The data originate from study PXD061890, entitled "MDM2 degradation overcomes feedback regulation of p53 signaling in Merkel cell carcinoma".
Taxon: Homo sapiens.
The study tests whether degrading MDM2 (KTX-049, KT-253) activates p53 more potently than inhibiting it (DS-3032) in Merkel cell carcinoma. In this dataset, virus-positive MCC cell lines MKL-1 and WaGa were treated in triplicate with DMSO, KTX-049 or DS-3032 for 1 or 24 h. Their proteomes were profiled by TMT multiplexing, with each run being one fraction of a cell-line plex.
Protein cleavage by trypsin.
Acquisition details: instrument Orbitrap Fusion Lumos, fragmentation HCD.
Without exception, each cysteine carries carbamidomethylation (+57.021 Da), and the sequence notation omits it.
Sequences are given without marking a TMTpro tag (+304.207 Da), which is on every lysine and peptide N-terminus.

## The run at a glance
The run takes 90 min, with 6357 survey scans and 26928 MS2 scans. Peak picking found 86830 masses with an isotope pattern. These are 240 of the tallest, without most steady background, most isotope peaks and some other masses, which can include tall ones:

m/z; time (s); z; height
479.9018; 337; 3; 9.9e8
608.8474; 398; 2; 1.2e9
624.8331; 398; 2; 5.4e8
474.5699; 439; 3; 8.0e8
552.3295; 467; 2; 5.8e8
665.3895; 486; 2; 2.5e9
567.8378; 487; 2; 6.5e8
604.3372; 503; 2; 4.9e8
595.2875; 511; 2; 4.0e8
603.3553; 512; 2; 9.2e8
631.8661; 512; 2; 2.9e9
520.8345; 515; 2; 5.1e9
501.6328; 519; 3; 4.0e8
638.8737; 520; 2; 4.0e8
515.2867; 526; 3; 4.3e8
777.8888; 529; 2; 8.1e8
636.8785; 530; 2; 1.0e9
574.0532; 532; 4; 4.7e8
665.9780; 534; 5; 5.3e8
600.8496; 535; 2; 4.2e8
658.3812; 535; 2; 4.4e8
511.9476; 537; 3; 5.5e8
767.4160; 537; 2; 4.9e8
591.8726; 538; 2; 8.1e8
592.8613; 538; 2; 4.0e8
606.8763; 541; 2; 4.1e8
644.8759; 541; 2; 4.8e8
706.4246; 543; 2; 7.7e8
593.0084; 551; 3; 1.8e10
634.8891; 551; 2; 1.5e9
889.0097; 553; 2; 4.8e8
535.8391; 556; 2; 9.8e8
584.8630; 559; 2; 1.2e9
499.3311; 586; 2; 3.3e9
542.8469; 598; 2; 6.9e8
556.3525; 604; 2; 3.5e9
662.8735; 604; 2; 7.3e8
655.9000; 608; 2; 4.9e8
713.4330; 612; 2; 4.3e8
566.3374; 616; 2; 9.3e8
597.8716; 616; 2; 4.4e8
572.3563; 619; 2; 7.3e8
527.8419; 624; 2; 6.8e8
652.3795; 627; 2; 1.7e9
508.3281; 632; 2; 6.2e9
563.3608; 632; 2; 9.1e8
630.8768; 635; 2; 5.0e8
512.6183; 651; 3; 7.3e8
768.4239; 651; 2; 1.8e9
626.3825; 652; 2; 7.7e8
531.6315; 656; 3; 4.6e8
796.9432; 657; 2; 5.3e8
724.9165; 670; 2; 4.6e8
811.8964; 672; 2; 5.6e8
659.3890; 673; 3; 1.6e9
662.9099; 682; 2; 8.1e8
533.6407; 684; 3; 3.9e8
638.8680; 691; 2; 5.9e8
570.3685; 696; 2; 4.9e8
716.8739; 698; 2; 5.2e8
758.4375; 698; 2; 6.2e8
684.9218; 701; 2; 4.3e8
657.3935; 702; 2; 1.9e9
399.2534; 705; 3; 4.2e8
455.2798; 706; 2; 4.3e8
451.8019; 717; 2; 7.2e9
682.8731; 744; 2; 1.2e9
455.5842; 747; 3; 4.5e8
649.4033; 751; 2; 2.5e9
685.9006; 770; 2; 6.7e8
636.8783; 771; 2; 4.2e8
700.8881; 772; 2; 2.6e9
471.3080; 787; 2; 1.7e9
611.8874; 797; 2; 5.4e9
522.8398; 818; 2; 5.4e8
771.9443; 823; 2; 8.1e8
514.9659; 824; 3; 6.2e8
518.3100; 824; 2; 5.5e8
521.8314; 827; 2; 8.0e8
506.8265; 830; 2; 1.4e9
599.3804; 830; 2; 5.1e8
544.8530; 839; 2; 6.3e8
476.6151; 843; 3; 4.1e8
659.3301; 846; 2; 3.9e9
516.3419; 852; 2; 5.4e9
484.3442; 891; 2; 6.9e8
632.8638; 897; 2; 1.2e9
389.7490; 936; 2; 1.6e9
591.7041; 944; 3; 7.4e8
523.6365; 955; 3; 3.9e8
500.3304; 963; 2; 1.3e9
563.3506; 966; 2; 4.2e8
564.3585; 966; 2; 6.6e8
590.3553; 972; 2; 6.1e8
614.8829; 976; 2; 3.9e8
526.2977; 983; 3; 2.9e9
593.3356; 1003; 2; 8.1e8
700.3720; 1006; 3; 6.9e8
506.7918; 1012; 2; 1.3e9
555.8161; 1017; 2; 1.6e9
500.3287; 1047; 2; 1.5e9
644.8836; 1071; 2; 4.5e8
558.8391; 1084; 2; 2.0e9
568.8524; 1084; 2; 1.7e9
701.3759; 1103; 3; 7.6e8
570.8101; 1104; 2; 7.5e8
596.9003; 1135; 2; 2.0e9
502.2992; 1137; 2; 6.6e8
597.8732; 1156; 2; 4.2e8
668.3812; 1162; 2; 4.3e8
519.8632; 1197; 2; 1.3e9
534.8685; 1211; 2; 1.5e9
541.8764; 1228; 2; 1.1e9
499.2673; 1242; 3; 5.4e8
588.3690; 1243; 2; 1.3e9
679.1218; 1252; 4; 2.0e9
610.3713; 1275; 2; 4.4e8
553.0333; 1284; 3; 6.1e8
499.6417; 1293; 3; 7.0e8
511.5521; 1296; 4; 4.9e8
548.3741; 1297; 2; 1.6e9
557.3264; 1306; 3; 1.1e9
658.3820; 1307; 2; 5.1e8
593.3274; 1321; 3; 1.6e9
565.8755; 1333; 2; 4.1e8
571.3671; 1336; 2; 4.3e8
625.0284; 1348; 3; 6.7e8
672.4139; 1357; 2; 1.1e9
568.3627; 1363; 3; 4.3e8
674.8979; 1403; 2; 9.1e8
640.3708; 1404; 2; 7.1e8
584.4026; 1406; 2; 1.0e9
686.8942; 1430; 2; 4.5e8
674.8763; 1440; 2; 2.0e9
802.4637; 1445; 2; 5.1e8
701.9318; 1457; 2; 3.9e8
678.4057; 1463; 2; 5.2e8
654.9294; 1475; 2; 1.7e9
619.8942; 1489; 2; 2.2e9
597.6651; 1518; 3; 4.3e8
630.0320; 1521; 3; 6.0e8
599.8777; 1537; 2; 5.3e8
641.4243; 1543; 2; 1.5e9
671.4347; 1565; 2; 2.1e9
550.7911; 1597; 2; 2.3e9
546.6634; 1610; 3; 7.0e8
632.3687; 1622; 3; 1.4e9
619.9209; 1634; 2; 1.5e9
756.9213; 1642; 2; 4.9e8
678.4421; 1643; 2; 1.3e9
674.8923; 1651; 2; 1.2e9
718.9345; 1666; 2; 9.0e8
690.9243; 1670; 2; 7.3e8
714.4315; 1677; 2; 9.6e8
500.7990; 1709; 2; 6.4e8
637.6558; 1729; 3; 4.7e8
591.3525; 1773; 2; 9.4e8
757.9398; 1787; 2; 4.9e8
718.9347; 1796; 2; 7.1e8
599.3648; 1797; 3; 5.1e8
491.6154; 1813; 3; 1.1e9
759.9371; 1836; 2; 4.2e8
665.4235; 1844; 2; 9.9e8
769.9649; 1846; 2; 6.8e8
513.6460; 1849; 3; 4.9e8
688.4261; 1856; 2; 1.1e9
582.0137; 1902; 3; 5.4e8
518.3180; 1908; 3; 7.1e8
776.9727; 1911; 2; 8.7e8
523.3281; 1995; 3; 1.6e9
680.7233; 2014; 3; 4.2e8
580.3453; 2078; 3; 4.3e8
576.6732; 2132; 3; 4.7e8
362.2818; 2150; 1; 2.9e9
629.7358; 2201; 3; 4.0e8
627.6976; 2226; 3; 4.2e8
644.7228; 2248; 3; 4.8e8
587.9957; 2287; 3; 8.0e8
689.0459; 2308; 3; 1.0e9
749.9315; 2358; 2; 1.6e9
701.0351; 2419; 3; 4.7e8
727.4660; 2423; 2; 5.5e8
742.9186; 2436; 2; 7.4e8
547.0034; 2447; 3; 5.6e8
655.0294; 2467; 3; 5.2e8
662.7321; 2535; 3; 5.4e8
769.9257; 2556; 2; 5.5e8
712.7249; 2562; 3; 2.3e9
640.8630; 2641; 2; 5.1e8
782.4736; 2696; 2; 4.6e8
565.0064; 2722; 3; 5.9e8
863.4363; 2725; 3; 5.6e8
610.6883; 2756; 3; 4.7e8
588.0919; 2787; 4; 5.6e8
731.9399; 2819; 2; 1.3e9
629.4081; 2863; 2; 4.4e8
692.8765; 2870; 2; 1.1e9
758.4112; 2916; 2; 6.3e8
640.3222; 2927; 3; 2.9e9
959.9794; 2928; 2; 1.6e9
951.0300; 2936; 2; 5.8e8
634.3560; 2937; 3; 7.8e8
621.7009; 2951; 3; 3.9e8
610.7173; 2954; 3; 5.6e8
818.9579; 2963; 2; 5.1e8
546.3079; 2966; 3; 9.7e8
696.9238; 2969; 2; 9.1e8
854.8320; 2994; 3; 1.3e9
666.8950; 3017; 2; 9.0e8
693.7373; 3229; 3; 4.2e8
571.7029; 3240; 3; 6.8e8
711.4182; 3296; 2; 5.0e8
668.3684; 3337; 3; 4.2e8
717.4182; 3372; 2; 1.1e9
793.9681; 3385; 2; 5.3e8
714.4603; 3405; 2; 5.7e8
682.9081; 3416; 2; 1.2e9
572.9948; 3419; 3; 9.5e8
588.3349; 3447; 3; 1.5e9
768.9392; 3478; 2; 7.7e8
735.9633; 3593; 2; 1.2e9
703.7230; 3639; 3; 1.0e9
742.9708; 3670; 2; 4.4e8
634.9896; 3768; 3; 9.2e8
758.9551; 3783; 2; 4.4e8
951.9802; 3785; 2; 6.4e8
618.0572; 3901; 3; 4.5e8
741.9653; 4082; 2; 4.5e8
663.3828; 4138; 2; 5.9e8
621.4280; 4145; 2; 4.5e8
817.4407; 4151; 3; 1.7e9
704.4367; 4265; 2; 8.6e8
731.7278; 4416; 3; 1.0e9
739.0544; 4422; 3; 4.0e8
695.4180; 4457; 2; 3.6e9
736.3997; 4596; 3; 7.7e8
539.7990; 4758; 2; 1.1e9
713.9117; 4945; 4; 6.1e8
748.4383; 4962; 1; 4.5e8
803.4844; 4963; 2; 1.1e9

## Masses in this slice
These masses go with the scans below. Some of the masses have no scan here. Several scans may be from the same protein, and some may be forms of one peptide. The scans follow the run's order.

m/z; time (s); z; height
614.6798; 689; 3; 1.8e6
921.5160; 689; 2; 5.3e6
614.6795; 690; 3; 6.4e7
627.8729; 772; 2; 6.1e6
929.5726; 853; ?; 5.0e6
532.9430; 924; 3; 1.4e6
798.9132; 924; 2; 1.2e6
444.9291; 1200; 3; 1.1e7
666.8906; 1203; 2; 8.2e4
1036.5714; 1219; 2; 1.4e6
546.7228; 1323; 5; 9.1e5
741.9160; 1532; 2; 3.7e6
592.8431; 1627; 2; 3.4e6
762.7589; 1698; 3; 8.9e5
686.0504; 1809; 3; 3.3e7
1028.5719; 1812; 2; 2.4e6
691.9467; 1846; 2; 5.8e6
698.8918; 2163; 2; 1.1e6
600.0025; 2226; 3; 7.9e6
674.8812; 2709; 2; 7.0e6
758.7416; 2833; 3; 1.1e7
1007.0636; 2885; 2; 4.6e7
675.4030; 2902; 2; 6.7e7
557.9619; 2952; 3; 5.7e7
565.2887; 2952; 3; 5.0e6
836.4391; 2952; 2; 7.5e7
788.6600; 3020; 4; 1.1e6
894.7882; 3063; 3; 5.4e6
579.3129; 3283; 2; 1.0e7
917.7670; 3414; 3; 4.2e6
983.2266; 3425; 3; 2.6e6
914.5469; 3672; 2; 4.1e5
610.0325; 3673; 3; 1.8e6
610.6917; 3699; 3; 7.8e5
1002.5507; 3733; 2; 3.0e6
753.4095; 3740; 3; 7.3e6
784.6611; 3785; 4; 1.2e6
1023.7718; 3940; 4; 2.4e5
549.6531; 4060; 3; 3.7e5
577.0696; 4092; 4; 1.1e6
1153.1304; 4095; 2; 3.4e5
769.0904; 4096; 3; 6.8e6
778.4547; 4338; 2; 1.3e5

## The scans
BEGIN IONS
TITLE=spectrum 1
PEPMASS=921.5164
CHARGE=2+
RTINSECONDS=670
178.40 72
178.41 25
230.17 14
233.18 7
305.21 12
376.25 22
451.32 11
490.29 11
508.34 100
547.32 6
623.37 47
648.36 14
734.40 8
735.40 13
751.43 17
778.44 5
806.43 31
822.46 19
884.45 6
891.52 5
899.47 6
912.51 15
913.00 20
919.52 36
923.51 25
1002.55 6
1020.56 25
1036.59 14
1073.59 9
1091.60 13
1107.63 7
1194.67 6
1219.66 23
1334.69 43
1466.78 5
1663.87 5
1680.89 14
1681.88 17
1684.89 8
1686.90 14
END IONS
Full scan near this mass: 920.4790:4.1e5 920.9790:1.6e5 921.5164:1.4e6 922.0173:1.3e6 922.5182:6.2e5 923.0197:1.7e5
Peak assignments: 451.32 = y1+ +K; 508.34 = y2+ +G; 623.37 = y3+ +N[Deamidated]; 751.43 = y4+ +Q; 822.46 = y5+ +A; 923.51 = y6+ +T; 1036.59 = y7+ +L; 1107.63 = y8+ +A; 1194.67 = y9+ +S; 1466.78 = y12+ +NGT; 376.25 = b1+ +A; 490.29 = b2+ +N; 547.32 = b3+ +G; 648.36 = b4+ +T; 735.40 = b5+ +S; 806.43 = b6+ +A; 919.52 = b7+ +L; 1020.56 = b8+ +T; 1091.60 = b9+ +A; 1219.66 = b10+ +Q; 1334.69 = b11+ +N[Deamidated]; 734.40 = y4-NH3+; 1002.55 = b8-H2O+; 1073.59 = b9-H2O+; 778.44 = a6+; 891.52 = a7+; 912.51 = parent-H2O++; 913.00 = parent-NH3++; 305.21 = cleaved tag
Putative IDs: {"ANGTSALTAQN[Deamidated]GK": "99%"}
From: Nucleolar and coiled-body phosphoprotein 1 (NOLC1, Q14978)

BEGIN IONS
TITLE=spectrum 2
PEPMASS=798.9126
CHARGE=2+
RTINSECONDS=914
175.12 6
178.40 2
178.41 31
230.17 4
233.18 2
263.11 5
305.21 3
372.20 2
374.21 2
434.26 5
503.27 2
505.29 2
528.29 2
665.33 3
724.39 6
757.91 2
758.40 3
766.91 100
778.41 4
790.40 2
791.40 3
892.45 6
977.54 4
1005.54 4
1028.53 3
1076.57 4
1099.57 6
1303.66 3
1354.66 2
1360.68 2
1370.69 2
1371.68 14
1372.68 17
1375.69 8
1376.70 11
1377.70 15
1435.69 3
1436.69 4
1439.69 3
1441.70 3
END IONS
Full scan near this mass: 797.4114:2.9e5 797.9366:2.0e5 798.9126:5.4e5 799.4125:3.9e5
Peak assignments: 175.12 = y1+ +R; 374.21 = y3+ +AQ; 434.26 = b1+ +E; 505.29 = b2+ +A; 665.33 = b3+ +C; 778.41 = b4+ +L; 892.45 = b5+ +N; 1005.54 = b6+ +I; 1076.57 = b7+ +A; 528.29 = y5-CH4SO+; 1028.53 = y9-CH4SO+; 1099.57 = y10-CH4SO+; 977.54 = a6+; 766.91 = parent-CH4SO++; 790.40 = parent-NH3++; 305.21 = cleaved tag
Putative IDs: {"EACLNIAM[Oxidation]AQR": "90%"}
From: DDB1- and CUL4-associated factor 5 (DCAF5, Q96JK2)

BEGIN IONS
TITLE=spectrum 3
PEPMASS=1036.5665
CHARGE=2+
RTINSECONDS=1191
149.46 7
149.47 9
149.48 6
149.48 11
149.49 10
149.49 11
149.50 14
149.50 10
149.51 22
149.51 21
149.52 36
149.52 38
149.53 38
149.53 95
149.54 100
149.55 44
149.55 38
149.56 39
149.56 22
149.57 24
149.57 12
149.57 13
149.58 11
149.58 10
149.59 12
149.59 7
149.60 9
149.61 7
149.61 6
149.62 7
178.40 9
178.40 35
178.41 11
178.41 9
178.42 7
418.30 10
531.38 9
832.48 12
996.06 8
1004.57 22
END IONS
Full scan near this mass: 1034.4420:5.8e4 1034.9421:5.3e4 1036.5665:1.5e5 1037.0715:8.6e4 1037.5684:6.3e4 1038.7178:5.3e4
Peak assignments: -
Putative IDs: no peptide assigned

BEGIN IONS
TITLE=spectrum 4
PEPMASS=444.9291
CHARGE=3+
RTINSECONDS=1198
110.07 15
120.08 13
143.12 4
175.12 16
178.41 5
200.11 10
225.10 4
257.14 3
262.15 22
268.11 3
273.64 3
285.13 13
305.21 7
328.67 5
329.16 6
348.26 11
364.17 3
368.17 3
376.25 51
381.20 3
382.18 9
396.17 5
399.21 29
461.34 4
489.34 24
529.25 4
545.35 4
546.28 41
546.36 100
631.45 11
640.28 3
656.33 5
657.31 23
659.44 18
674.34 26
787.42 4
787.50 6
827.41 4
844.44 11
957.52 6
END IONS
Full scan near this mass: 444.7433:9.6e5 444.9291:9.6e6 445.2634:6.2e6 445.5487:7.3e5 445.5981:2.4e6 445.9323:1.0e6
Peak assignments: 175.12 = y1+ +R; 262.15 = y2+ +S; 399.21 = y3+ +H; 200.11 = y3++; 546.28 = y4+ +F; 273.64 = y4++; 674.34 = y5+ +Q; 787.42 = y6+ +L; 844.44 = y7+ +G; 957.52 = y8+ +L; 376.25 = b1+ +A; 489.34 = b2+ +L; 546.36 = b3+ +G; 659.44 = b4+ +L; 787.50 = b5+ +Q; 381.20 = y3-H2O+; 382.18 = y3-NH3+; 529.25 = y4-NH3+; 656.33 = y5-H2O+; 657.31 = y5-NH3+; 328.67 = y5-H2O++; 329.16 = y5-NH3++; 827.41 = y7-NH3+; 348.26 = a1+; 461.34 = a2+; 631.45 = a4+; 225.10 = int(HS); 257.14 = int(FH-CO); 285.13 = int(FH); 110.07 = H immonium; 120.08 = F immonium; 305.21 = cleaved tag
Putative IDs: {"ALGLQFHSR": "99%"}
From: Mitochondrial import inner membrane translocase subunit TIM44 (TIMM44, O43615)

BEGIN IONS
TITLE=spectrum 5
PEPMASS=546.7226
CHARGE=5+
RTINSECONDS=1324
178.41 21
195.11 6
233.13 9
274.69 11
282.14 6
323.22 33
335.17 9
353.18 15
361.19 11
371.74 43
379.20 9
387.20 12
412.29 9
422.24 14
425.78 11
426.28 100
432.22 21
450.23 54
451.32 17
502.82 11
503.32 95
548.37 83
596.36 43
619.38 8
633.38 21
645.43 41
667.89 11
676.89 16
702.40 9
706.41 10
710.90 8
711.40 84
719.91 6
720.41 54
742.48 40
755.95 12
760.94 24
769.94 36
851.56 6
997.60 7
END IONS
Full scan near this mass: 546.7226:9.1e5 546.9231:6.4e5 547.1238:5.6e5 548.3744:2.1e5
Peak assignments: 451.32 = y1+ +K; 548.37 = y2+ +P; 274.69 = y2++; 645.43 = y3+ +P; 323.22 = y3++; 742.48 = y4+ +P; 371.74 = y4++; 997.60 = y7+ +PSA; 596.36 = y9++ +PP; 851.56 = b2+ +NK; 426.28 = b2++; 503.32 = b4++ +PG; 633.38 = b6++ +PY; 676.89 = b7++ +S; 720.41 = b8++ +S; 769.94 = b9++ +V; 667.89 = b7-H2O++; 711.40 = b8-H2O++; 760.94 = b9-H2O++; 195.11 = int(PP); 282.14 = int(PPS); 353.18 = int(PPSA); 379.20 = int(PPPS); 450.23 = int(PPPSA)
Putative IDs: {"NKPGPYSSVPPPSAPPPK": "99%"}
From: Nucleolar and coiled-body phosphoprotein 1 (NOLC1, Q14978)

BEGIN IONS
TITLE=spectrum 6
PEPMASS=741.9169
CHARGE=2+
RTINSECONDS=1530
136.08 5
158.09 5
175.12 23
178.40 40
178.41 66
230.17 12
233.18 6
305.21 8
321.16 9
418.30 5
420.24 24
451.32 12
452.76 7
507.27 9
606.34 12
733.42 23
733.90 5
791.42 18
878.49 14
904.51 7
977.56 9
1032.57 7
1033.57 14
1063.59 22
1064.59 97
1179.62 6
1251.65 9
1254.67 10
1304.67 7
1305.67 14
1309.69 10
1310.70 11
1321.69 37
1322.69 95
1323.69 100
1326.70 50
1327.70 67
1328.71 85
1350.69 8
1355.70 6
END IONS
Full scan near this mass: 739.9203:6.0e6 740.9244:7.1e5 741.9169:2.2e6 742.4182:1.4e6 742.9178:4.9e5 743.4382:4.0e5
Peak assignments: 175.12 = y1+ +R; 1063.59 = y9+; 420.24 = b1+ +D; 507.27 = b2+ +S; 606.34 = b3+ +V; 791.42 = b5+ +GQ; 904.51 = b6+ +L; 1032.57 = b7+ +Q; 158.09 = y1-NH3+; 321.16 = y2-NH3+; 136.08 = Y immonium; 305.21 = cleaved tag
Putative IDs: {"DSVGQLQLYR": "90%"}
From: Cyclic AMP-dependent transcription factor ATF-6 beta (ATF6B, Q99941)

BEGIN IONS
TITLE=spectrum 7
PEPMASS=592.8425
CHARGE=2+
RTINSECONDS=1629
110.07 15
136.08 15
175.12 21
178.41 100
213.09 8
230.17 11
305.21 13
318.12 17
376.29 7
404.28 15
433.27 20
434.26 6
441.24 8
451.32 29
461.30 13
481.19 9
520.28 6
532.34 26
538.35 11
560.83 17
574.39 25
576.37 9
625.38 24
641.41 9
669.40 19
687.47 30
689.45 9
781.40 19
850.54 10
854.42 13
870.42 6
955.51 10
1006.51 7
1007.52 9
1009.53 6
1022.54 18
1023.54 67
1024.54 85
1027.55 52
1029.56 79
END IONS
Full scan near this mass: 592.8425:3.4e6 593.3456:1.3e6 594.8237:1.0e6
Peak assignments: 175.12 = y1+ +R; 781.40 = y6+; 404.28 = b1+ +V; 461.30 = b2+ +G; 574.39 = b3+ +I; 687.47 = b4+ +L; 850.54 = b5+ +Y; 318.12 = y2-NH3+; 481.19 = y3-NH3+; 376.29 = a1+; 136.08 = Y immonium; 305.21 = cleaved tag
Putative IDs: {"VGILYCR": "99%"}
From: Signal-induced proliferation-associated protein 1 (SIPA1, Q96FS4)

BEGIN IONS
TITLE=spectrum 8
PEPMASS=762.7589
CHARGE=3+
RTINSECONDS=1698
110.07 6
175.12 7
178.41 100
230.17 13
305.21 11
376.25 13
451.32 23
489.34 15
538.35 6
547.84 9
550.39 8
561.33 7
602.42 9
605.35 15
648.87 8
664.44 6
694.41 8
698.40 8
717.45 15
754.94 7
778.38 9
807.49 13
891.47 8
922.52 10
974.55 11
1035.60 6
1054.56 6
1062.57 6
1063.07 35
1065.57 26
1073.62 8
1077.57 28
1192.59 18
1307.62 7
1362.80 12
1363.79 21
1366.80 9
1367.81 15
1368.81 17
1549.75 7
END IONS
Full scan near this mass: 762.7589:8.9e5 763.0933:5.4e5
Peak assignments: 175.12 = y1+ +R; 778.38 = y7+; 891.47 = y8+ +L; 1077.57 = y10+ +SV; 1192.59 = y11+ +D; 1307.62 = y12+ +D; 1549.75 = y14+ +EI; 547.84 = b4++; 605.35 = b5++ +D; 648.87 = b6++ +S; 698.40 = b7++ +V; 754.94 = b8++ +L; 305.21 = cleaved tag
Putative IDs: {"KEIDDSVLGQTGPYR": "99%"}
From: Mitochondrial import inner membrane translocase subunit TIM44 (TIMM44, O43615)
Likely interfering peptide: ALIDQEVK/2 at m/z 762.47, with 451.32 = y1+; 489.34 = b2+; 550.39 = y2+; 602.42 = b3+; 717.45 = b4+; 807.49 = y4+; 922.52 = y5+; 974.55 = b6+; 1035.60 = y6+; 1073.62 = b7+

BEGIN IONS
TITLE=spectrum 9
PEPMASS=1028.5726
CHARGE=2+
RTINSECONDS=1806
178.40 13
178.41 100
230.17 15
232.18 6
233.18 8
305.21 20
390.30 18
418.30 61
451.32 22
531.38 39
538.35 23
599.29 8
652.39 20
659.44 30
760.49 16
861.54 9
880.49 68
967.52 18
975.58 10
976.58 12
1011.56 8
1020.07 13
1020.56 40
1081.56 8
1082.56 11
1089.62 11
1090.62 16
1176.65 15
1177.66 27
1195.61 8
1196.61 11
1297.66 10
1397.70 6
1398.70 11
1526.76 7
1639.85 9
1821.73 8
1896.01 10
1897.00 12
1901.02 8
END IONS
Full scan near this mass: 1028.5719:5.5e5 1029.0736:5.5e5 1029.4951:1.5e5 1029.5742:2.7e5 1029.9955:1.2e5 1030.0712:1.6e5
Peak assignments: 451.32 = y1+ +K; 538.35 = y2+ +S; 652.39 = y3+ +N; 880.49 = y5+ +PM; 967.52 = y6+ +S; 1081.56 = y7+ +N; 1195.61 = y8+ +N; 1397.70 = y10+ +TT; 418.30 = b1+ +L; 531.38 = b2+ +L; 659.44 = b3+ +Q; 760.49 = b4+ +T; 861.54 = b5+ +T; 975.58 = b6+ +N; 1089.62 = b7+ +N; 1176.65 = b8+ +S; 390.30 = a1+; 1020.07 = parent-NH3++; 305.21 = cleaved tag; 1196.61 = y8+ M+1
Putative IDs: {"LLQTTNNSPMNSK": "99%"}
From: GTP-binding protein 1 (GTPBP1, O00178)

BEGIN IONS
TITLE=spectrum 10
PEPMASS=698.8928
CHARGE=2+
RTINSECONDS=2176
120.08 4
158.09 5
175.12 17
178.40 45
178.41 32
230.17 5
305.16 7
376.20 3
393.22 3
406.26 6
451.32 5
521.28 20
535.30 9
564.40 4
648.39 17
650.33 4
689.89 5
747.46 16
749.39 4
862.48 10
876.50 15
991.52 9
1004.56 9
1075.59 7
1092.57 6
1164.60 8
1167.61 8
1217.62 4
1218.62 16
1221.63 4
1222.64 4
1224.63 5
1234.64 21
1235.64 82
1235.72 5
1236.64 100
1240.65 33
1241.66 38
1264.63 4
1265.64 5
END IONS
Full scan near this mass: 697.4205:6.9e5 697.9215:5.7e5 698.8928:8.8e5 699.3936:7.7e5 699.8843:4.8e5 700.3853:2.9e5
Peak assignments: 175.12 = y1+ +R; 393.22 = y3+ +AF; 521.28 = y4+ +Q; 650.33 = y5+ +E; 749.39 = y6+ +V; 862.48 = y7+ +L; 991.52 = y8+ +E; 406.26 = b1+ +T; 535.30 = b2+ +E; 648.39 = b3+ +L; 747.46 = b4+ +V; 876.50 = b5+ +E; 1004.56 = b6+ +Q; 1075.59 = b7+ +A; 158.09 = y1-NH3+; 305.16 = y2-NH3+; 376.20 = y3-NH3+; 689.89 = parent-H2O++; 120.08 = F immonium
Putative IDs: {"TELVEQAFR": "99%"}
From: Protein-L-isoaspartate O-methyltransferase domain-containing protein 2 (PCMTD2, Q9NV79)

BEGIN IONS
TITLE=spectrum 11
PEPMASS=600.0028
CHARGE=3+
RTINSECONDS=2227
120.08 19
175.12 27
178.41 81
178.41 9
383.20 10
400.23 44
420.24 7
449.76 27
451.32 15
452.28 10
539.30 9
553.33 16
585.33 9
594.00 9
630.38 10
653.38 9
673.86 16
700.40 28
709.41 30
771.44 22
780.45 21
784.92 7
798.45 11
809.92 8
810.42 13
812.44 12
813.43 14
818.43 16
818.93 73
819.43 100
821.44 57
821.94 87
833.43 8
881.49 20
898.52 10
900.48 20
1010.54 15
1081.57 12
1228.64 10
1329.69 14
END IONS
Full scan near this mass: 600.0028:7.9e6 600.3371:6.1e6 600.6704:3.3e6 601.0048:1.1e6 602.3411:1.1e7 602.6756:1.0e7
Peak assignments: 175.12 = y1+ +R; 400.23 = y4+ +PGA; 898.52 = y9+; 449.76 = y9++; 673.86 = y13++; 452.28 = b1+ +F; 553.33 = b2+ +T; 700.40 = b3+ +F; 771.44 = b4+ +A; 900.48 = b5+ +E; 812.44 = b13++; 383.20 = y4-NH3+; 539.30 = y5-NH3+; 709.41 = y7-NH3+; 780.45 = y8-NH3+; 881.49 = y9-NH3+; 1010.54 = y10-NH3+; 1081.57 = y11-NH3+; 1228.64 = y12-NH3+; 1329.69 = y13-NH3+; 594.00 = parent-H2O+++; 120.08 = F immonium
Putative IDs: {"FTFAETAGLRPGAR": "99%"}
From: Signal-induced proliferation-associated protein 1 (SIPA1, Q96FS4)

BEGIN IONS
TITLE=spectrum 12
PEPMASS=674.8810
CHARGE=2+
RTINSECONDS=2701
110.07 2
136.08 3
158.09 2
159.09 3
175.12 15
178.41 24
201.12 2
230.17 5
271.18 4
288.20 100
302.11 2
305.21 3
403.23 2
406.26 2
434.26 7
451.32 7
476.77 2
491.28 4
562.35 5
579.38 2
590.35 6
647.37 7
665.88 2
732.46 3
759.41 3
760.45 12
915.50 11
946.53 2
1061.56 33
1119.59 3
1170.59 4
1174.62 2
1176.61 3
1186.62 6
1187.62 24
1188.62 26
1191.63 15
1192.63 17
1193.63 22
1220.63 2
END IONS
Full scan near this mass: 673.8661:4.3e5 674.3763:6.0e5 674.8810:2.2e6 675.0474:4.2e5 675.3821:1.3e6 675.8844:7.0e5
Peak assignments: 175.12 = y1+ +R; 288.20 = y2+ +I; 403.23 = y3+ +D; 759.41 = y6+ +GLW; 915.50 = y8+ +GV; 434.26 = b1+ +E; 491.28 = b2+ +G; 590.35 = b3+ +V; 647.37 = b4+ +G; 760.45 = b5+ +L; 946.53 = b6+ +W; 1061.56 = b7+ +D; 158.09 = y1-NH3+; 271.18 = y2-NH3+; 406.26 = a1+; 562.35 = a3+; 732.46 = a5+; 665.88 = parent-H2O++; 302.11 = int(WD); 159.09 = W immonium; 305.21 = cleaved tag
Putative IDs: {"EGVGLWDIR": "99%"}
From: DDB1- and CUL4-associated factor 5 (DCAF5, Q96JK2)

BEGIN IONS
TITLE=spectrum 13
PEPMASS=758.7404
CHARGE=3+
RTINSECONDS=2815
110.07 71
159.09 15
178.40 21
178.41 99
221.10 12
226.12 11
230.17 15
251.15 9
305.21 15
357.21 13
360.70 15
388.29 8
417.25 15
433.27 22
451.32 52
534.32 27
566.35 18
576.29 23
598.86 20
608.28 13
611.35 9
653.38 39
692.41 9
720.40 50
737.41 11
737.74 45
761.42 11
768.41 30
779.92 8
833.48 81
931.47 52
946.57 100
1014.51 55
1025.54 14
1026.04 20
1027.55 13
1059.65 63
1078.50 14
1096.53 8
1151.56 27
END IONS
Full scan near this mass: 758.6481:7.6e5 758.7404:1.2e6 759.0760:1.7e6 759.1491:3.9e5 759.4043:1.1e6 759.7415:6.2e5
Peak assignments: 451.32 = y1+ +K; 566.35 = y2+ +D; 653.38 = y3+ +S; 768.41 = y4+ +D; 931.47 = y5+ +Y; 1078.50 = y6+ +M[Oxidation]; 608.28 = y7++ +H; 433.27 = b1+ +Q; 534.32 = b2+ +T; 720.40 = b3+ +W; 833.48 = b4+ +L; 946.57 = b5+ +L; 1059.65 = b6+ +L; 598.86 = b7++ +H; 1014.51 = y6-CH4SO+; 1151.56 = y7-CH4SO+; 576.29 = y7-CH4SO++; 692.41 = a3+; 737.41 = parent-CH4SO+++; 251.15 = int(LH); 110.07 = H immonium; 159.09 = W immonium; 305.21 = cleaved tag
Putative IDs: {"QTWLLLHM[Oxidation]YDSDK": "99%"}
From: Protein cholesin (CHLSN, Q9BRJ6)

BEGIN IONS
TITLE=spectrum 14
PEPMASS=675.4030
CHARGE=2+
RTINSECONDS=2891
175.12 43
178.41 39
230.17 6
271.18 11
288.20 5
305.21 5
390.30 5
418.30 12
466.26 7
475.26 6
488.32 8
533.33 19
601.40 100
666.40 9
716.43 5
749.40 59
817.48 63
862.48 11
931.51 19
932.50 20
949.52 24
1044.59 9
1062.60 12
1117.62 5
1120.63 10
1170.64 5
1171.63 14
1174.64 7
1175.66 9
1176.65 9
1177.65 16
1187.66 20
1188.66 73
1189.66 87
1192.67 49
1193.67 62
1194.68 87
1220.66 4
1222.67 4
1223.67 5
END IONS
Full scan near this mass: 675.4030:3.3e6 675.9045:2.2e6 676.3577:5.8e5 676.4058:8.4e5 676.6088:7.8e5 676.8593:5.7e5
Peak assignments: 175.12 = y1+ +R; 288.20 = y2+ +I; 488.32 = y4+ +SL; 601.40 = y5+ +I; 716.43 = y6+ +D; 817.48 = y7+ +T; 932.50 = y8+ +D; 418.30 = b1+ +L; 533.33 = b2+ +D; 749.40 = b4+ +TD; 862.48 = b5+ +I; 949.52 = b6+ +S; 1062.60 = b7+ +L; 271.18 = y2-NH3+; 931.51 = b6-H2O+; 1044.59 = b7-H2O+; 390.30 = a1+; 666.40 = parent-H2O++; 305.21 = cleaved tag
Putative IDs: {"LDTDISLIR": "99%"}
From: Negative elongation factor C/D (NELFCD, Q8IXH7)

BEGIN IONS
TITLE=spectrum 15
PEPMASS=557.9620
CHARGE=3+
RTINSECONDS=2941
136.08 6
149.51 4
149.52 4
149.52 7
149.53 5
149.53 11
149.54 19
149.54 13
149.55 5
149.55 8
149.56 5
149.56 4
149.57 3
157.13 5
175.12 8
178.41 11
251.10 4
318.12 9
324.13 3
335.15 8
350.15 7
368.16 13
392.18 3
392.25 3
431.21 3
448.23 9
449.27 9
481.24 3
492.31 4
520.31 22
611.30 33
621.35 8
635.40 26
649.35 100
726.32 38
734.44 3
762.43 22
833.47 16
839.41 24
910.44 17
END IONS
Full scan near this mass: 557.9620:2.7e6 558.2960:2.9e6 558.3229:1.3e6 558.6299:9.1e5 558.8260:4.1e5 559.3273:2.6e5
Peak assignments: 175.12 = y1+ +R; 335.15 = y2+ +C; 448.23 = y3+ +L; 611.30 = y4+ +Y; 726.32 = y5+ +D; 839.41 = y6+ +L; 910.44 = y7+ +A; 392.25 = b1+ +S; 449.27 = b2+ +G; 520.31 = b3+ +A; 649.35 = b4+ +E; 762.43 = b5+ +L; 833.47 = b6+ +A; 318.12 = y2-NH3+; 431.21 = y3-NH3+; 492.31 = a3+; 621.35 = a4+; 734.44 = a5+; 392.18 = int(LDY); 136.08 = Y immonium
Putative IDs: {"SGAELALDYLCR": "99%"}
From: Protein cholesin (CHLSN, Q9BRJ6)

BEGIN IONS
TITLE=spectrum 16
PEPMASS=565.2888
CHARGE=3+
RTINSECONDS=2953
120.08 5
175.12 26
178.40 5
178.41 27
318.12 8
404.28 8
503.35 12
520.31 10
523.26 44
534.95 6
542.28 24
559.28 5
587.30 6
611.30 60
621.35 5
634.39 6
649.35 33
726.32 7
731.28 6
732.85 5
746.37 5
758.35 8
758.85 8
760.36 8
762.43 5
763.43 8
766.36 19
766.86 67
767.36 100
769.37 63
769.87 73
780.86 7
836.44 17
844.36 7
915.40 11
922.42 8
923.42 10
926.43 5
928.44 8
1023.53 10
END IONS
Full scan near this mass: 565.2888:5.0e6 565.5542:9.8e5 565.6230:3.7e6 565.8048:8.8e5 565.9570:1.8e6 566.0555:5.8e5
Peak assignments: 175.12 = y1+ +R; 611.30 = y4+ +YLC; 523.26 = y8++; 520.31 = b3+ +SGA; 649.35 = b4+ +E; 762.43 = b5+ +L; 318.12 = y2-NH3+; 731.28 = y5-NH3+; 844.36 = y6-NH3+; 915.40 = y7-NH3+; 621.35 = a4+; 559.28 = parent-H2O+++
Putative IDs: {"SGAELALDYLCR, carrying a sodium ion in place of a proton (+21.982 Da) at an undetermined site": "40%", "anything else": "60%"}
From: Protein cholesin (CHLSN, Q9BRJ6), if the peptide is right

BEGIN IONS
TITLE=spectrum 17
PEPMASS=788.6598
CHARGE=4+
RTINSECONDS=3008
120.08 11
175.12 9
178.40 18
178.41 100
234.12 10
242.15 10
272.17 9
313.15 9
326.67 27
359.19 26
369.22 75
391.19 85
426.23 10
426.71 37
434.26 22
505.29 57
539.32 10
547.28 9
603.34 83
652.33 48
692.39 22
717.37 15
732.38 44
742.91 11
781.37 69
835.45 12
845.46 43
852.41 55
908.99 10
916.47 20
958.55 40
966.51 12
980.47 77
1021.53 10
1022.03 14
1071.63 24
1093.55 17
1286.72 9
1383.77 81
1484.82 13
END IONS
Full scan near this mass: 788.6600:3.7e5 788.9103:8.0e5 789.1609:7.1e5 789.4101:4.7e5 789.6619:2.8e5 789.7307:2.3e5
Peak assignments: 175.12 = y1+ +R; 272.17 = y2+ +P; 369.22 = y3+ +P; 603.34 = y5+ +PH; 732.38 = y6+ +E; 845.46 = y7+ +I; 958.55 = y8+ +L; 1071.63 = y9+ +L; 1286.72 = y11+ +SQ; 1383.77 = y12+ +P; 692.39 = y12++; 1484.82 = y13+ +T; 742.91 = y13++; 835.45 = y15++ +GQ; 908.99 = y16++ +F; 434.26 = b1+ +E; 505.29 = b2+ +A; 652.33 = b3+ +M[Oxidation]; 781.37 = b4+ +E; 852.41 = b5+ +A; 980.47 = b6+ +Q; 1093.55 = b7+ +I; 1021.53 = y18-NH3++; 717.37 = b4-CH4SO+; 916.47 = b6-CH4SO+; 242.15 = int(QI); 313.15 = int(PSQ); 426.23 = int(PSQL); 539.32 = int(PSQLL); 120.08 = F immonium; 1022.03 = y18-NH3++ M+1
Putative IDs: {"EAM[Oxidation]EAQIQNFGQTPSQLLIEPHPPR": "99%"}
From: Neurobeachin (NBEA, Q8NFP9)

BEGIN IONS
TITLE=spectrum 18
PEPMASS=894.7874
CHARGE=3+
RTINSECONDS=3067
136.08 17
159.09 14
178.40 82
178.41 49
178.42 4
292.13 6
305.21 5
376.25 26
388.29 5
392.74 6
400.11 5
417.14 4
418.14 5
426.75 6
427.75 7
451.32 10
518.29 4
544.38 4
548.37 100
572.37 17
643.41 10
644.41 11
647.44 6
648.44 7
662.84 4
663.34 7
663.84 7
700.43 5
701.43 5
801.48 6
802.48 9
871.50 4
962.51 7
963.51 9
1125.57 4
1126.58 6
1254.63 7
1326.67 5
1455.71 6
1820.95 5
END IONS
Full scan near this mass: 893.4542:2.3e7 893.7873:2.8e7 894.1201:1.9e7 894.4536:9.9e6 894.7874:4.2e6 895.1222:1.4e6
Peak assignments: -
Putative IDs: unknown

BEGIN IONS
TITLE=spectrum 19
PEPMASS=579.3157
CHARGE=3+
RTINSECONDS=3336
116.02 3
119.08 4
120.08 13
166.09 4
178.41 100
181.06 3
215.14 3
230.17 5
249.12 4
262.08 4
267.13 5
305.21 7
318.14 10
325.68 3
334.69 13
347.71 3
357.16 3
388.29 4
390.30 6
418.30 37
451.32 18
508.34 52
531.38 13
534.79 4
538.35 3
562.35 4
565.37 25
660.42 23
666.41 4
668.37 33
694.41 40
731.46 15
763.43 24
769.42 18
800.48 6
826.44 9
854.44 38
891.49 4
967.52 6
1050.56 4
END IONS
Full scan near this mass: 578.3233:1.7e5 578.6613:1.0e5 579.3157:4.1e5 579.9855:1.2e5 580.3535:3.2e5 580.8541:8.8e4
Peak assignments: 451.32 = y1+ +K; 508.34 = y2+ +G; 668.37 = y3+ +C; 334.69 = y3++; 769.42 = y4+ +T; 418.30 = b1+ +L; 565.37 = b2+ +F; 694.41 = b3+ +E; 854.44 = b4+ +C; 967.52 = b5+ +L; 1050.56 = b6-H2O+; 390.30 = a1+; 666.41 = a3+; 826.44 = a4+; 215.14 = int(LT); 262.08 = int(TC); 120.08 = F immonium; 305.21 = cleaved tag
Putative IDs: {"LFECLTCGK": "99%"}
From: Zinc finger protein 263 (ZNF263, O14978)

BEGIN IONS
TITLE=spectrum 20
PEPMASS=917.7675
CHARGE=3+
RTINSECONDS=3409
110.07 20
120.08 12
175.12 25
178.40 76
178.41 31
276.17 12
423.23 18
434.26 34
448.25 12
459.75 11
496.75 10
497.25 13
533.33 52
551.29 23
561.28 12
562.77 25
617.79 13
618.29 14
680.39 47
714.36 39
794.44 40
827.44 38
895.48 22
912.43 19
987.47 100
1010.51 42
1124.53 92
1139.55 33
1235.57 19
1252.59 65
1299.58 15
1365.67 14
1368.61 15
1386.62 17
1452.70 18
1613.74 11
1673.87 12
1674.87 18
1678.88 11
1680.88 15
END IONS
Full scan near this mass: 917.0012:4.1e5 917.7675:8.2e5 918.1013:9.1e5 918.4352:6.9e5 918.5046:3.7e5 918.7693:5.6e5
Peak assignments: 175.12 = y1+ +R; 276.17 = y2+ +T; 423.23 = y3+ +F; 551.29 = y4+ +Q; 714.36 = y5+ +Y; 827.44 = y6+ +L; 987.47 = y7+ +C; 1124.53 = y8+ +H; 562.77 = y8++; 1252.59 = y9+ +Q; 1365.67 = y10+ +I; 1452.70 = y11+ +S; 434.26 = b1+ +E; 533.33 = b2+ +V; 680.39 = b3+ +F; 794.44 = b4+ +N; 895.48 = b5+ +T; 1010.51 = b6+ +D; 1139.55 = b7+ +E; 1299.58 = b8+ +C; 1386.62 = b9+ +S; 1235.57 = y9-NH3+; 617.79 = y9-H2O++; 618.29 = y9-NH3++; 1368.61 = b9-H2O+; 110.07 = H immonium; 120.08 = F immonium
Putative IDs: {"EVFNTDECSIQHCLYQFTR": "99%"}
From: Ubiquitin carboxyl-terminal hydrolase 16 (USP16, Q9Y5T5)

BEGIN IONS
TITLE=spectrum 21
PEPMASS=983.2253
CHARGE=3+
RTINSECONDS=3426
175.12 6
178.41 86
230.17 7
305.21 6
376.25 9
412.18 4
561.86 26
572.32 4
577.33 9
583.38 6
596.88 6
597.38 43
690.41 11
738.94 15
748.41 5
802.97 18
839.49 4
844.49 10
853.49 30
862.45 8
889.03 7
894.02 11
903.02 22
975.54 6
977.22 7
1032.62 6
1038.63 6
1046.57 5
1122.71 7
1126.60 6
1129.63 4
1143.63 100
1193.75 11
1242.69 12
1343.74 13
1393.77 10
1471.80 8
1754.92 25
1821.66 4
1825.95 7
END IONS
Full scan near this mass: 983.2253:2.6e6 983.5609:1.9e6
Peak assignments: 175.12 = y1+ +R; 748.41 = y6+; 862.45 = y7+ +N; 975.54 = y8+ +L; 1046.57 = y9+ +A; 1143.63 = y10+ +P; 572.32 = y10++; 1242.69 = y11+ +V; 1343.74 = y12+ +T; 1471.80 = y13+ +Q; 1754.92 = y16+ +PGE; 1825.95 = y17+ +A; 1129.63 = y18++ +K; 376.25 = b1+ +A; 577.33 = b3+ +SN; 690.41 = b4+ +I; 1122.71 = b5+ +K; 561.86 = b5++; 1193.75 = b6+ +A; 597.38 = b6++; 738.94 = b9++ +PGE; 802.97 = b10++ +Q; 853.49 = b11++ +T; 903.02 = b12++ +V; 1126.60 = y10-NH3+; 844.49 = b11-H2O++; 894.02 = b12-H2O++; 977.22 = parent-H2O+++; 412.18 = int(PGEQ); 305.21 = cleaved tag
Putative IDs: {"ASNIKAPGEQTVPALNLQNAFR": "99%"}
From: FACT complex subunit SPT16 (SUPT16H, Q9Y5B9)

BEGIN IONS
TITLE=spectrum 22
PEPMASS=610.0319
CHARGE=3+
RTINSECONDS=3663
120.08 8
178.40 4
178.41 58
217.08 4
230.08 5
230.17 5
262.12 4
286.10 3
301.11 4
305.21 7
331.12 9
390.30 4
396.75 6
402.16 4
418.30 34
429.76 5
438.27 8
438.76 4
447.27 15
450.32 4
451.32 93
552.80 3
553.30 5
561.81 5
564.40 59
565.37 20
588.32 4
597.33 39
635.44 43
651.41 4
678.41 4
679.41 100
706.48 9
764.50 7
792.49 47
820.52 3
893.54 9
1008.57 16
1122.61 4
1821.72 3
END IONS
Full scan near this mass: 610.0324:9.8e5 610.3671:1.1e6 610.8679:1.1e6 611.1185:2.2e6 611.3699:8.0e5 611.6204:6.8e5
Peak assignments: 451.32 = y1+ +K; 564.40 = y2+ +I; 635.44 = y3+ +A; 706.48 = y4+ +A; 820.52 = y5+ +N; 418.30 = b1+ +I; 565.37 = b2+ +F; 679.41 = b3+ +N; 792.49 = b4+ +I; 893.54 = b5+ +T; 1008.57 = b6+ +D; 1122.61 = b7+ +N; 390.30 = a1+; 651.41 = a3+; 764.50 = a4+; 217.08 = int(TD); 230.08 = int(DN); 262.12 = int(FN); 301.11 = int(DNA); 331.12 = int(TDN); 402.16 = int(TDNA); 120.08 = F immonium; 305.21 = cleaved tag
Putative IDs: {"IFNITDNAAIK": "99%"}
From: Large ribosomal subunit protein uL3m (MRPL3, P09001)

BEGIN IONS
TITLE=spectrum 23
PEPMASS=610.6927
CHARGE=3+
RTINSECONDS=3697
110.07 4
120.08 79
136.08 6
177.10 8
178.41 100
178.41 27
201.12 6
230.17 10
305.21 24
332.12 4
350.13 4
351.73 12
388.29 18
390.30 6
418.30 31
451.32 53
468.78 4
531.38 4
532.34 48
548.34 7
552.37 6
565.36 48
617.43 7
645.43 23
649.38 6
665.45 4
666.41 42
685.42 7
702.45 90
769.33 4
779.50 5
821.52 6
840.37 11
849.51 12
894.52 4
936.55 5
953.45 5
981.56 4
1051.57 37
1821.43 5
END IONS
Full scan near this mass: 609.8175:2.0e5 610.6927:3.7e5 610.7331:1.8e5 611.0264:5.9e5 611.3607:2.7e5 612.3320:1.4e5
Peak assignments: 451.32 = y1+ +K; 565.36 = y2+ +N; 666.41 = y3+ +T; 779.50 = y4+ +L; 894.52 = y5+ +D; 981.56 = y6+ +S; 418.30 = b1+ +I; 532.34 = b2+ +N; 645.43 = b3+ +L; 702.45 = b4+ +G; 849.51 = b5+ +F; 936.55 = b6+ +S; 1051.57 = b7+ +D; 548.34 = y2-NH3+; 649.38 = y3-NH3+; 685.42 = b4-NH3+; 390.30 = a1+; 617.43 = a3+; 821.52 = a5+; 332.12 = int(FSD-H2O); 350.13 = int(FSD); 120.08 = F immonium; 305.21 = cleaved tag
Putative IDs: {"INLGFSDLTNK": "99%"}
From: FACT complex subunit SPT16 (SUPT16H, Q9Y5B9)

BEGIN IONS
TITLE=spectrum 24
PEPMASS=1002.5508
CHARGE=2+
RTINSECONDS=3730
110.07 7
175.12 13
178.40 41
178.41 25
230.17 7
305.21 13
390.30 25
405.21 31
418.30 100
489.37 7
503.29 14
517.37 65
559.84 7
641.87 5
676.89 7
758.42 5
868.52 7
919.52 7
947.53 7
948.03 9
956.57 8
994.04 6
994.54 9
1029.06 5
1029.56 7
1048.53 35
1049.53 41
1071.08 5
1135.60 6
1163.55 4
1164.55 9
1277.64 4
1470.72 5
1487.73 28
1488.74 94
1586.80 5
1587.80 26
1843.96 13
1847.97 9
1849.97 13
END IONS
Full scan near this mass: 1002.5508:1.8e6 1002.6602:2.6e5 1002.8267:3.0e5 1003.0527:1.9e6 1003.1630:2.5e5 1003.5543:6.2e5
Peak assignments: 175.12 = y1+ +R; 405.21 = y3+ +TE; 1048.53 = y10+; 1163.55 = y11+ +D; 1487.73 = y14+ +PNI; 1586.80 = y15+ +V; 418.30 = b1+ +I; 517.37 = b2+ +V; 956.57 = b6+; 390.30 = a1+; 489.37 = a2+; 994.04 = parent-NH3++; 305.21 = cleaved tag; 994.54 = parent-NH3++ M+1; 1049.53 = y10+ M+1
Putative IDs: {"IVPNIDAGSIISDTER": "90%"}
From: Neurobeachin (NBEA, Q8NFP9)

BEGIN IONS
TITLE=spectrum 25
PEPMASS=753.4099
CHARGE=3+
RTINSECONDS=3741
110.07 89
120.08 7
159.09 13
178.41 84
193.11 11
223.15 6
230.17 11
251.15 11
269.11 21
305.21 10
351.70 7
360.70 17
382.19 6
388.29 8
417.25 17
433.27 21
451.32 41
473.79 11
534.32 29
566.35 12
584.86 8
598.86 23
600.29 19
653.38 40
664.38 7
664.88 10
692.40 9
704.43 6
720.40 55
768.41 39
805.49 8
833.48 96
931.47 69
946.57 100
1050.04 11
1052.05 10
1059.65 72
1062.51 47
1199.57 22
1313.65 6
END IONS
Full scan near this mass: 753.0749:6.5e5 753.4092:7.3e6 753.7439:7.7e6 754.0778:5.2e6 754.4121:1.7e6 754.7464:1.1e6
Against scan 13, the neutral mass is about 15.99 Da lighter. Shared peaks include that scan's b5+, b6+, b7++, y1+, y2+, y3+, y4+ and y5+. Shifted by that mass, divided by the ion's charge: that scan's y6+ to 1062.51, y7++ to 600.29.
Peak assignments: 451.32 = y1+ +K; 566.35 = y2+ +D; 653.38 = y3+ +S; 768.41 = y4+ +D; 931.47 = y5+ +Y; 1062.51 = y6+ +M; 1199.57 = y7+ +H; 600.29 = y7++; 433.27 = b1+ +Q; 534.32 = b2+ +T; 720.40 = b3+ +W; 833.48 = b4+ +L; 946.57 = b5+ +L; 1059.65 = b6+ +L; 598.86 = b7++ +H; 664.38 = b8++ +M; 692.40 = a3+; 805.49 = a4+; 223.15 = int(LH-CO); 251.15 = int(LH); 269.11 = int(HM); 382.19 = int(LHM); 110.07 = H immonium; 159.09 = W immonium; 305.21 = cleaved tag; 664.88 = b8++ M+1
Putative IDs: {"QTWLLLHMYDSDK": "99%"}
From: Protein cholesin (CHLSN, Q9BRJ6)

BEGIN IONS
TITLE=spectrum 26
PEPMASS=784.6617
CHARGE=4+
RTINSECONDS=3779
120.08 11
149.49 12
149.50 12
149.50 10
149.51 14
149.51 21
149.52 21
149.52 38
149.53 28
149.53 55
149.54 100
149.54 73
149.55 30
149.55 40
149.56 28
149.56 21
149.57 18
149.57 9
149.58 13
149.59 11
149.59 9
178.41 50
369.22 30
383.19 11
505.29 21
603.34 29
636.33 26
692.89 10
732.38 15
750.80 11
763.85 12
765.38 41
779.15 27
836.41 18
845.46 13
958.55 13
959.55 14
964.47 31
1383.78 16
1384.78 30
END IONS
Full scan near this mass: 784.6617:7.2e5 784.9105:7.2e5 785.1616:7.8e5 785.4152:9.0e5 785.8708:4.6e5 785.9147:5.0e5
Against scan 17, this peptide measures about 15.99 Da lighter. Recurring here: that scan's b2+, y3+, y5+, y6+, y7+, y8+ and y12+. Shifted by that mass: that scan's b3+ to 636.33, b4+ to 765.38, b5+ to 836.41, b6+ to 964.47.
Peak assignments: 369.22 = y3+ +PPR; 603.34 = y5+ +PH; 732.38 = y6+ +E; 845.46 = y7+ +I; 958.55 = y8+ +L; 1383.78 = y12+; 505.29 = b2+ +EA; 636.33 = b3+ +M; 765.38 = b4+ +E; 836.41 = b5+ +A; 964.47 = b6+ +Q; 120.08 = F immonium; 959.55 = y8+ M+1
Putative IDs: {"EAMEAQIQNFGQTPSQLLIEPHPPR": "90%"}
From: Neurobeachin (NBEA, Q8NFP9)

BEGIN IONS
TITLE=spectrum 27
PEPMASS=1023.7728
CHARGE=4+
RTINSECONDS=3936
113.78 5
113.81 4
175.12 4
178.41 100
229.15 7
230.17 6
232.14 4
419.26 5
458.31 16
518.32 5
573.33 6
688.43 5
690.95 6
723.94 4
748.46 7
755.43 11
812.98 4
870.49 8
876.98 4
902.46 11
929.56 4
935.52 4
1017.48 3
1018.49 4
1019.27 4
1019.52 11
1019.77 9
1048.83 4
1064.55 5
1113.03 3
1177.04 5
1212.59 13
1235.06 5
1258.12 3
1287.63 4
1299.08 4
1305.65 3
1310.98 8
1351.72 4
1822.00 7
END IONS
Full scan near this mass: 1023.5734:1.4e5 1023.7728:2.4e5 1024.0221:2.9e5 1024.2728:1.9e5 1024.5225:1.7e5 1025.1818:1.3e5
Peak assignments: 175.12 = y1+ +R; 232.14 = y2+ +G; 458.31 = y4+ +LL; 573.33 = y5+ +D; 902.46 = y8+ +EAE; 1017.48 = y9+ +D; 1177.04 = y17++; 1299.08 = y19++ +ED; 1048.83 = y21+++ +KN[Deamidated]; 419.26 = b1+ +N; 518.32 = b2+ +V; 688.43 = b4+ +GI; 690.95 = b7++ +FLK; 748.46 = b8++ +N[Deamidated]; 812.98 = b9++ +E; 870.49 = b10++ +D; 1019.27 = parent-H2O++++; 1019.52 = parent-NH3++++; 1018.49 = y9+ M+1; 1019.77 = parent-NH3++++ M+1
Putative IDs: {"NVGIFLKN[Deamidated]EDEEEEEEEKDEAEDLLGR": "99%"}
From: FACT complex subunit SPT16 (SUPT16H, Q9Y5B9)

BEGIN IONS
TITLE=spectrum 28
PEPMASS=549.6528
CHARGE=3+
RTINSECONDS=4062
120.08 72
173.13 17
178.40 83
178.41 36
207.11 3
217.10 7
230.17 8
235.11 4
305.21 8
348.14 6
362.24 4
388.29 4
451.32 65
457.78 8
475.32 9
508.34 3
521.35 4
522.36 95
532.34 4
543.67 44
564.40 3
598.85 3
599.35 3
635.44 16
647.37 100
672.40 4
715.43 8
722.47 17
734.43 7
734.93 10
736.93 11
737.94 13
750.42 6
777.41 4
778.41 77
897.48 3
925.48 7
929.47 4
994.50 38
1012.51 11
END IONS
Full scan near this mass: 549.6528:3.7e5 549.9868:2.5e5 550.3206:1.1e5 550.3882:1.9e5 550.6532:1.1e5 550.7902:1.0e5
Peak assignments: 451.32 = y1+ +K; 522.36 = y2+ +A; 635.44 = y3+ +L; 722.47 = y4+ +S; 362.24 = b1+ +G; 475.32 = b2+ +L; 532.34 = b3+ +G; 647.37 = b4+ +D; 778.41 = b5+ +M; 925.48 = b6+ +F; 1012.51 = b7+ +S; 994.50 = b7-H2O+; 750.42 = a5+; 897.48 = a6+; 207.11 = int(FS-CO); 217.10 = int(FS-H2O); 235.11 = int(FS); 120.08 = F immonium; 305.21 = cleaved tag
Putative IDs: {"GLGDMFSLAK": "99%"}
From: Isoform 8 of Partitioning defective 3 homolog (PARD3, Q8TEW0-8)

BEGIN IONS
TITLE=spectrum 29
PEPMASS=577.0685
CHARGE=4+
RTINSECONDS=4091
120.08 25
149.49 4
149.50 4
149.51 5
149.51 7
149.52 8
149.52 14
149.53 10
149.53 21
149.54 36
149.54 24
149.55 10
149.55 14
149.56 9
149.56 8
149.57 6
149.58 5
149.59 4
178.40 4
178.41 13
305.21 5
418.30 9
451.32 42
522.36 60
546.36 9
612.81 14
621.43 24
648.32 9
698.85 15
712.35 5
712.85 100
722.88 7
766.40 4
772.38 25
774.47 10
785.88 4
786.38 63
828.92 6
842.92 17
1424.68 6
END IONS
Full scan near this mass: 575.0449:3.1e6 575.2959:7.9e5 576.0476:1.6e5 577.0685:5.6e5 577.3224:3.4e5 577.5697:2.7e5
Peak assignments: 451.32 = y1+ +K; 522.36 = y2+ +A; 621.43 = y3+ +V; 722.88 = y10++; 766.40 = y11++ +S; 418.30 = b1+ +L; 546.36 = b2+ +Q; 774.47 = b4+ +LD; 1424.68 = b10+; 120.08 = F immonium; 305.21 = cleaved tag
Putative IDs: {"LQLDSPEDAEFIVAK, carrying a sodium ion in place of a proton (+21.982 Da) at an undetermined site": "90%"}
From: 26S proteasome non-ATPase regulatory subunit 3 (PSMD3, O43242)

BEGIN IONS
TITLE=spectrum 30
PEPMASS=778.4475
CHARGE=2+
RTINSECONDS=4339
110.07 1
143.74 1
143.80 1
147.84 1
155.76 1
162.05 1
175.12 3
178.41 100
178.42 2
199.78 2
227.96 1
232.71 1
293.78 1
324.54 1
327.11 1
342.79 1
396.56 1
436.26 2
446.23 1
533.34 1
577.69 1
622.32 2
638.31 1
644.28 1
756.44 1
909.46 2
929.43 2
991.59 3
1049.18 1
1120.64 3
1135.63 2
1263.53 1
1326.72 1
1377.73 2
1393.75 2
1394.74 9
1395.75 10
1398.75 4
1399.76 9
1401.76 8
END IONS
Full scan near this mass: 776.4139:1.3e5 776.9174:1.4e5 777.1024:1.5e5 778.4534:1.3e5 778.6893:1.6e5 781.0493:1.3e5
Peak assignments: 175.12 = y1+ +R; 991.59 = y9+; 1120.64 = y10+ +E; 436.26 = b1+ +M; 622.32 = b3+ +EG; 909.46 = b6+ +TVS; 1135.63 = b8+ +LL
Putative IDs: {"MEGTVSLLVFR": "90%"}
From: Isoform 8 of Partitioning defective 3 homolog (PARD3, Q8TEW0-8) (or a close relative)

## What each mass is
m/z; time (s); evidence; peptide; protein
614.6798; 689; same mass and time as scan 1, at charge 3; ANGTSALTAQN[Deamidated]GK; NOLC1
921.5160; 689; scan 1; ANGTSALTAQN[Deamidated]GK; NOLC1
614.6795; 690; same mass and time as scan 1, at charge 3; ANGTSALTAQN[Deamidated]GK; NOLC1
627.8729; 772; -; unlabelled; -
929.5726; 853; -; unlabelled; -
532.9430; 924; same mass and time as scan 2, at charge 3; EACLNIAM[Oxidation]AQR; DCAF5
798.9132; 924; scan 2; EACLNIAM[Oxidation]AQR; DCAF5
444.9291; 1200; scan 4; ALGLQFHSR; TIMM44
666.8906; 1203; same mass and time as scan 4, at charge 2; ALGLQFHSR; TIMM44
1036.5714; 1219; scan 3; unlabelled; -
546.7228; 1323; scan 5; NKPGPYSSVPPPSAPPPK; NOLC1
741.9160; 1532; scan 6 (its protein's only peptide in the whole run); DSVGQLQLYR; ATF6B (rests on one peptide)
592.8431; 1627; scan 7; VGILYCR; SIPA1
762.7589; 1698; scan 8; KEIDDSVLGQTGPYR; TIMM44
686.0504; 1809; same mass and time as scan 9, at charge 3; LLQTTNNSPMNSK; GTPBP1
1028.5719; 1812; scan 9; LLQTTNNSPMNSK; GTPBP1
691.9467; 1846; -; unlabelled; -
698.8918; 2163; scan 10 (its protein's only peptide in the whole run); TELVEQAFR; PCMTD2 (rests on one peptide)
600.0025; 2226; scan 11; FTFAETAGLRPGAR; SIPA1
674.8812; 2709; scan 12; EGVGLWDIR; DCAF5
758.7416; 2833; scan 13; QTWLLLHM[Oxidation]YDSDK; CHLSN
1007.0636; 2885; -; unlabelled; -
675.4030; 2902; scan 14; LDTDISLIR; NELFCD
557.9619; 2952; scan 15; SGAELALDYLCR; CHLSN
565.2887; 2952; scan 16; SGAELALDYLCR with a sodium ion in place of a proton (+21.982 Da) (unlocalised) (only a guess); CHLSN, if the peptide is right
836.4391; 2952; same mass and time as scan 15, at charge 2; SGAELALDYLCR; CHLSN
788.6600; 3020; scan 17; EAM[Oxidation]EAQIQNFGQTPSQLLIEPHPPR; NBEA
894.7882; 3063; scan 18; unlabelled; -
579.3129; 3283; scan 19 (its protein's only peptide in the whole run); LFECLTCGK; ZNF263 (rests on one peptide)
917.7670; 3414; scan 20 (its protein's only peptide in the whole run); EVFNTDECSIQHCLYQFTR; USP16 (rests on one peptide)
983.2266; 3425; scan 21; ASNIKAPGEQTVPALNLQNAFR; SUPT16H
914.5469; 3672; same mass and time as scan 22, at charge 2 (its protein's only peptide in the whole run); IFNITDNAAIK; MRPL3 (rests on one peptide)
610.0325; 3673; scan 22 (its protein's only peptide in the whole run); IFNITDNAAIK; MRPL3 (rests on one peptide)
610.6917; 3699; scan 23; INLGFSDLTNK; SUPT16H
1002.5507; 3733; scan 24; IVPNIDAGSIISDTER; NBEA
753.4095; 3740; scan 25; QTWLLLHMYDSDK; CHLSN
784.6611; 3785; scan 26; EAMEAQIQNFGQTPSQLLIEPHPPR; NBEA
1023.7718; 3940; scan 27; NVGIFLKN[Deamidated]EDEEEEEEEKDEAEDLLGR; SUPT16H
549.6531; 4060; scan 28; GLGDMFSLAK; PARD3
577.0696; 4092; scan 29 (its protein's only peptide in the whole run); LQLDSPEDAEFIVAK with a sodium ion in place of a proton (+21.982 Da) (unlocalised); PSMD3 (rests on one peptide)
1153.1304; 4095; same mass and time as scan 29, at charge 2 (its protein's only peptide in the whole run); LQLDSPEDAEFIVAK + a sodium ion in place of a proton (+21.982 Da) (site open); PSMD3 (rests on one peptide)
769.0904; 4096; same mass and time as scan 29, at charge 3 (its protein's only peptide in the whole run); LQLDSPEDAEFIVAK + a sodium ion in place of a proton (+21.982 Da) (site open); PSMD3 (rests on one peptide)
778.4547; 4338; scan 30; MEGTVSLLVFR; PARD3 (or a close relative)

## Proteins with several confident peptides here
- Scans 1 and 5: 2 peptides of Nucleolar and coiled-body phosphoprotein 1 (NOLC1, Q14978). These scans cover residues 284-301 and 546-558 of its 699 residues.
- Scans 2 and 12: 2 peptides of DDB1- and CUL4-associated factor 5 (DCAF5, Q96JK2). These scans cover residues 210-218 and 709-719 of its 942 residues.
- Scans 4 and 8: 2 peptides of Mitochondrial import inner membrane translocase subunit TIM44 (TIMM44, O43615). These scans cover residues 188-202 and 360-368 of its 452 residues.
- Scans 7 and 11: 2 peptides of Signal-induced proliferation-associated protein 1 (SIPA1, Q96FS4). These scans cover residues 335-341 and 714-727 of its 1042 residues.
- Scans 13, 15 and 25: 2 peptides of Protein cholesin (CHLSN, Q9BRJ6). These scans cover residues 97-108 and 123-135 of its 194 residues. Scan 16 may belong here too.
- Scans 17, 24 and 26: 2 peptides of Neurobeachin (NBEA, Q8NFP9). These scans cover residues 1251-1266 and 2539-2563 of its 2946 residues.
- Scans 21, 23 and 27: 3 peptides of FACT complex subunit SPT16 (SUPT16H, Q9Y5B9). These scans cover residues 379-389, 427-453 and 602-623 of its 1047 residues.
- Scans 28 and 30: 2 peptides of Isoform 8 of Partitioning defective 3 homolog (PARD3, Q8TEW0-8). These scans cover residues 536-546 and 1016-1025 of its 1031 residues. 1 of the peptides could also come from a close relative.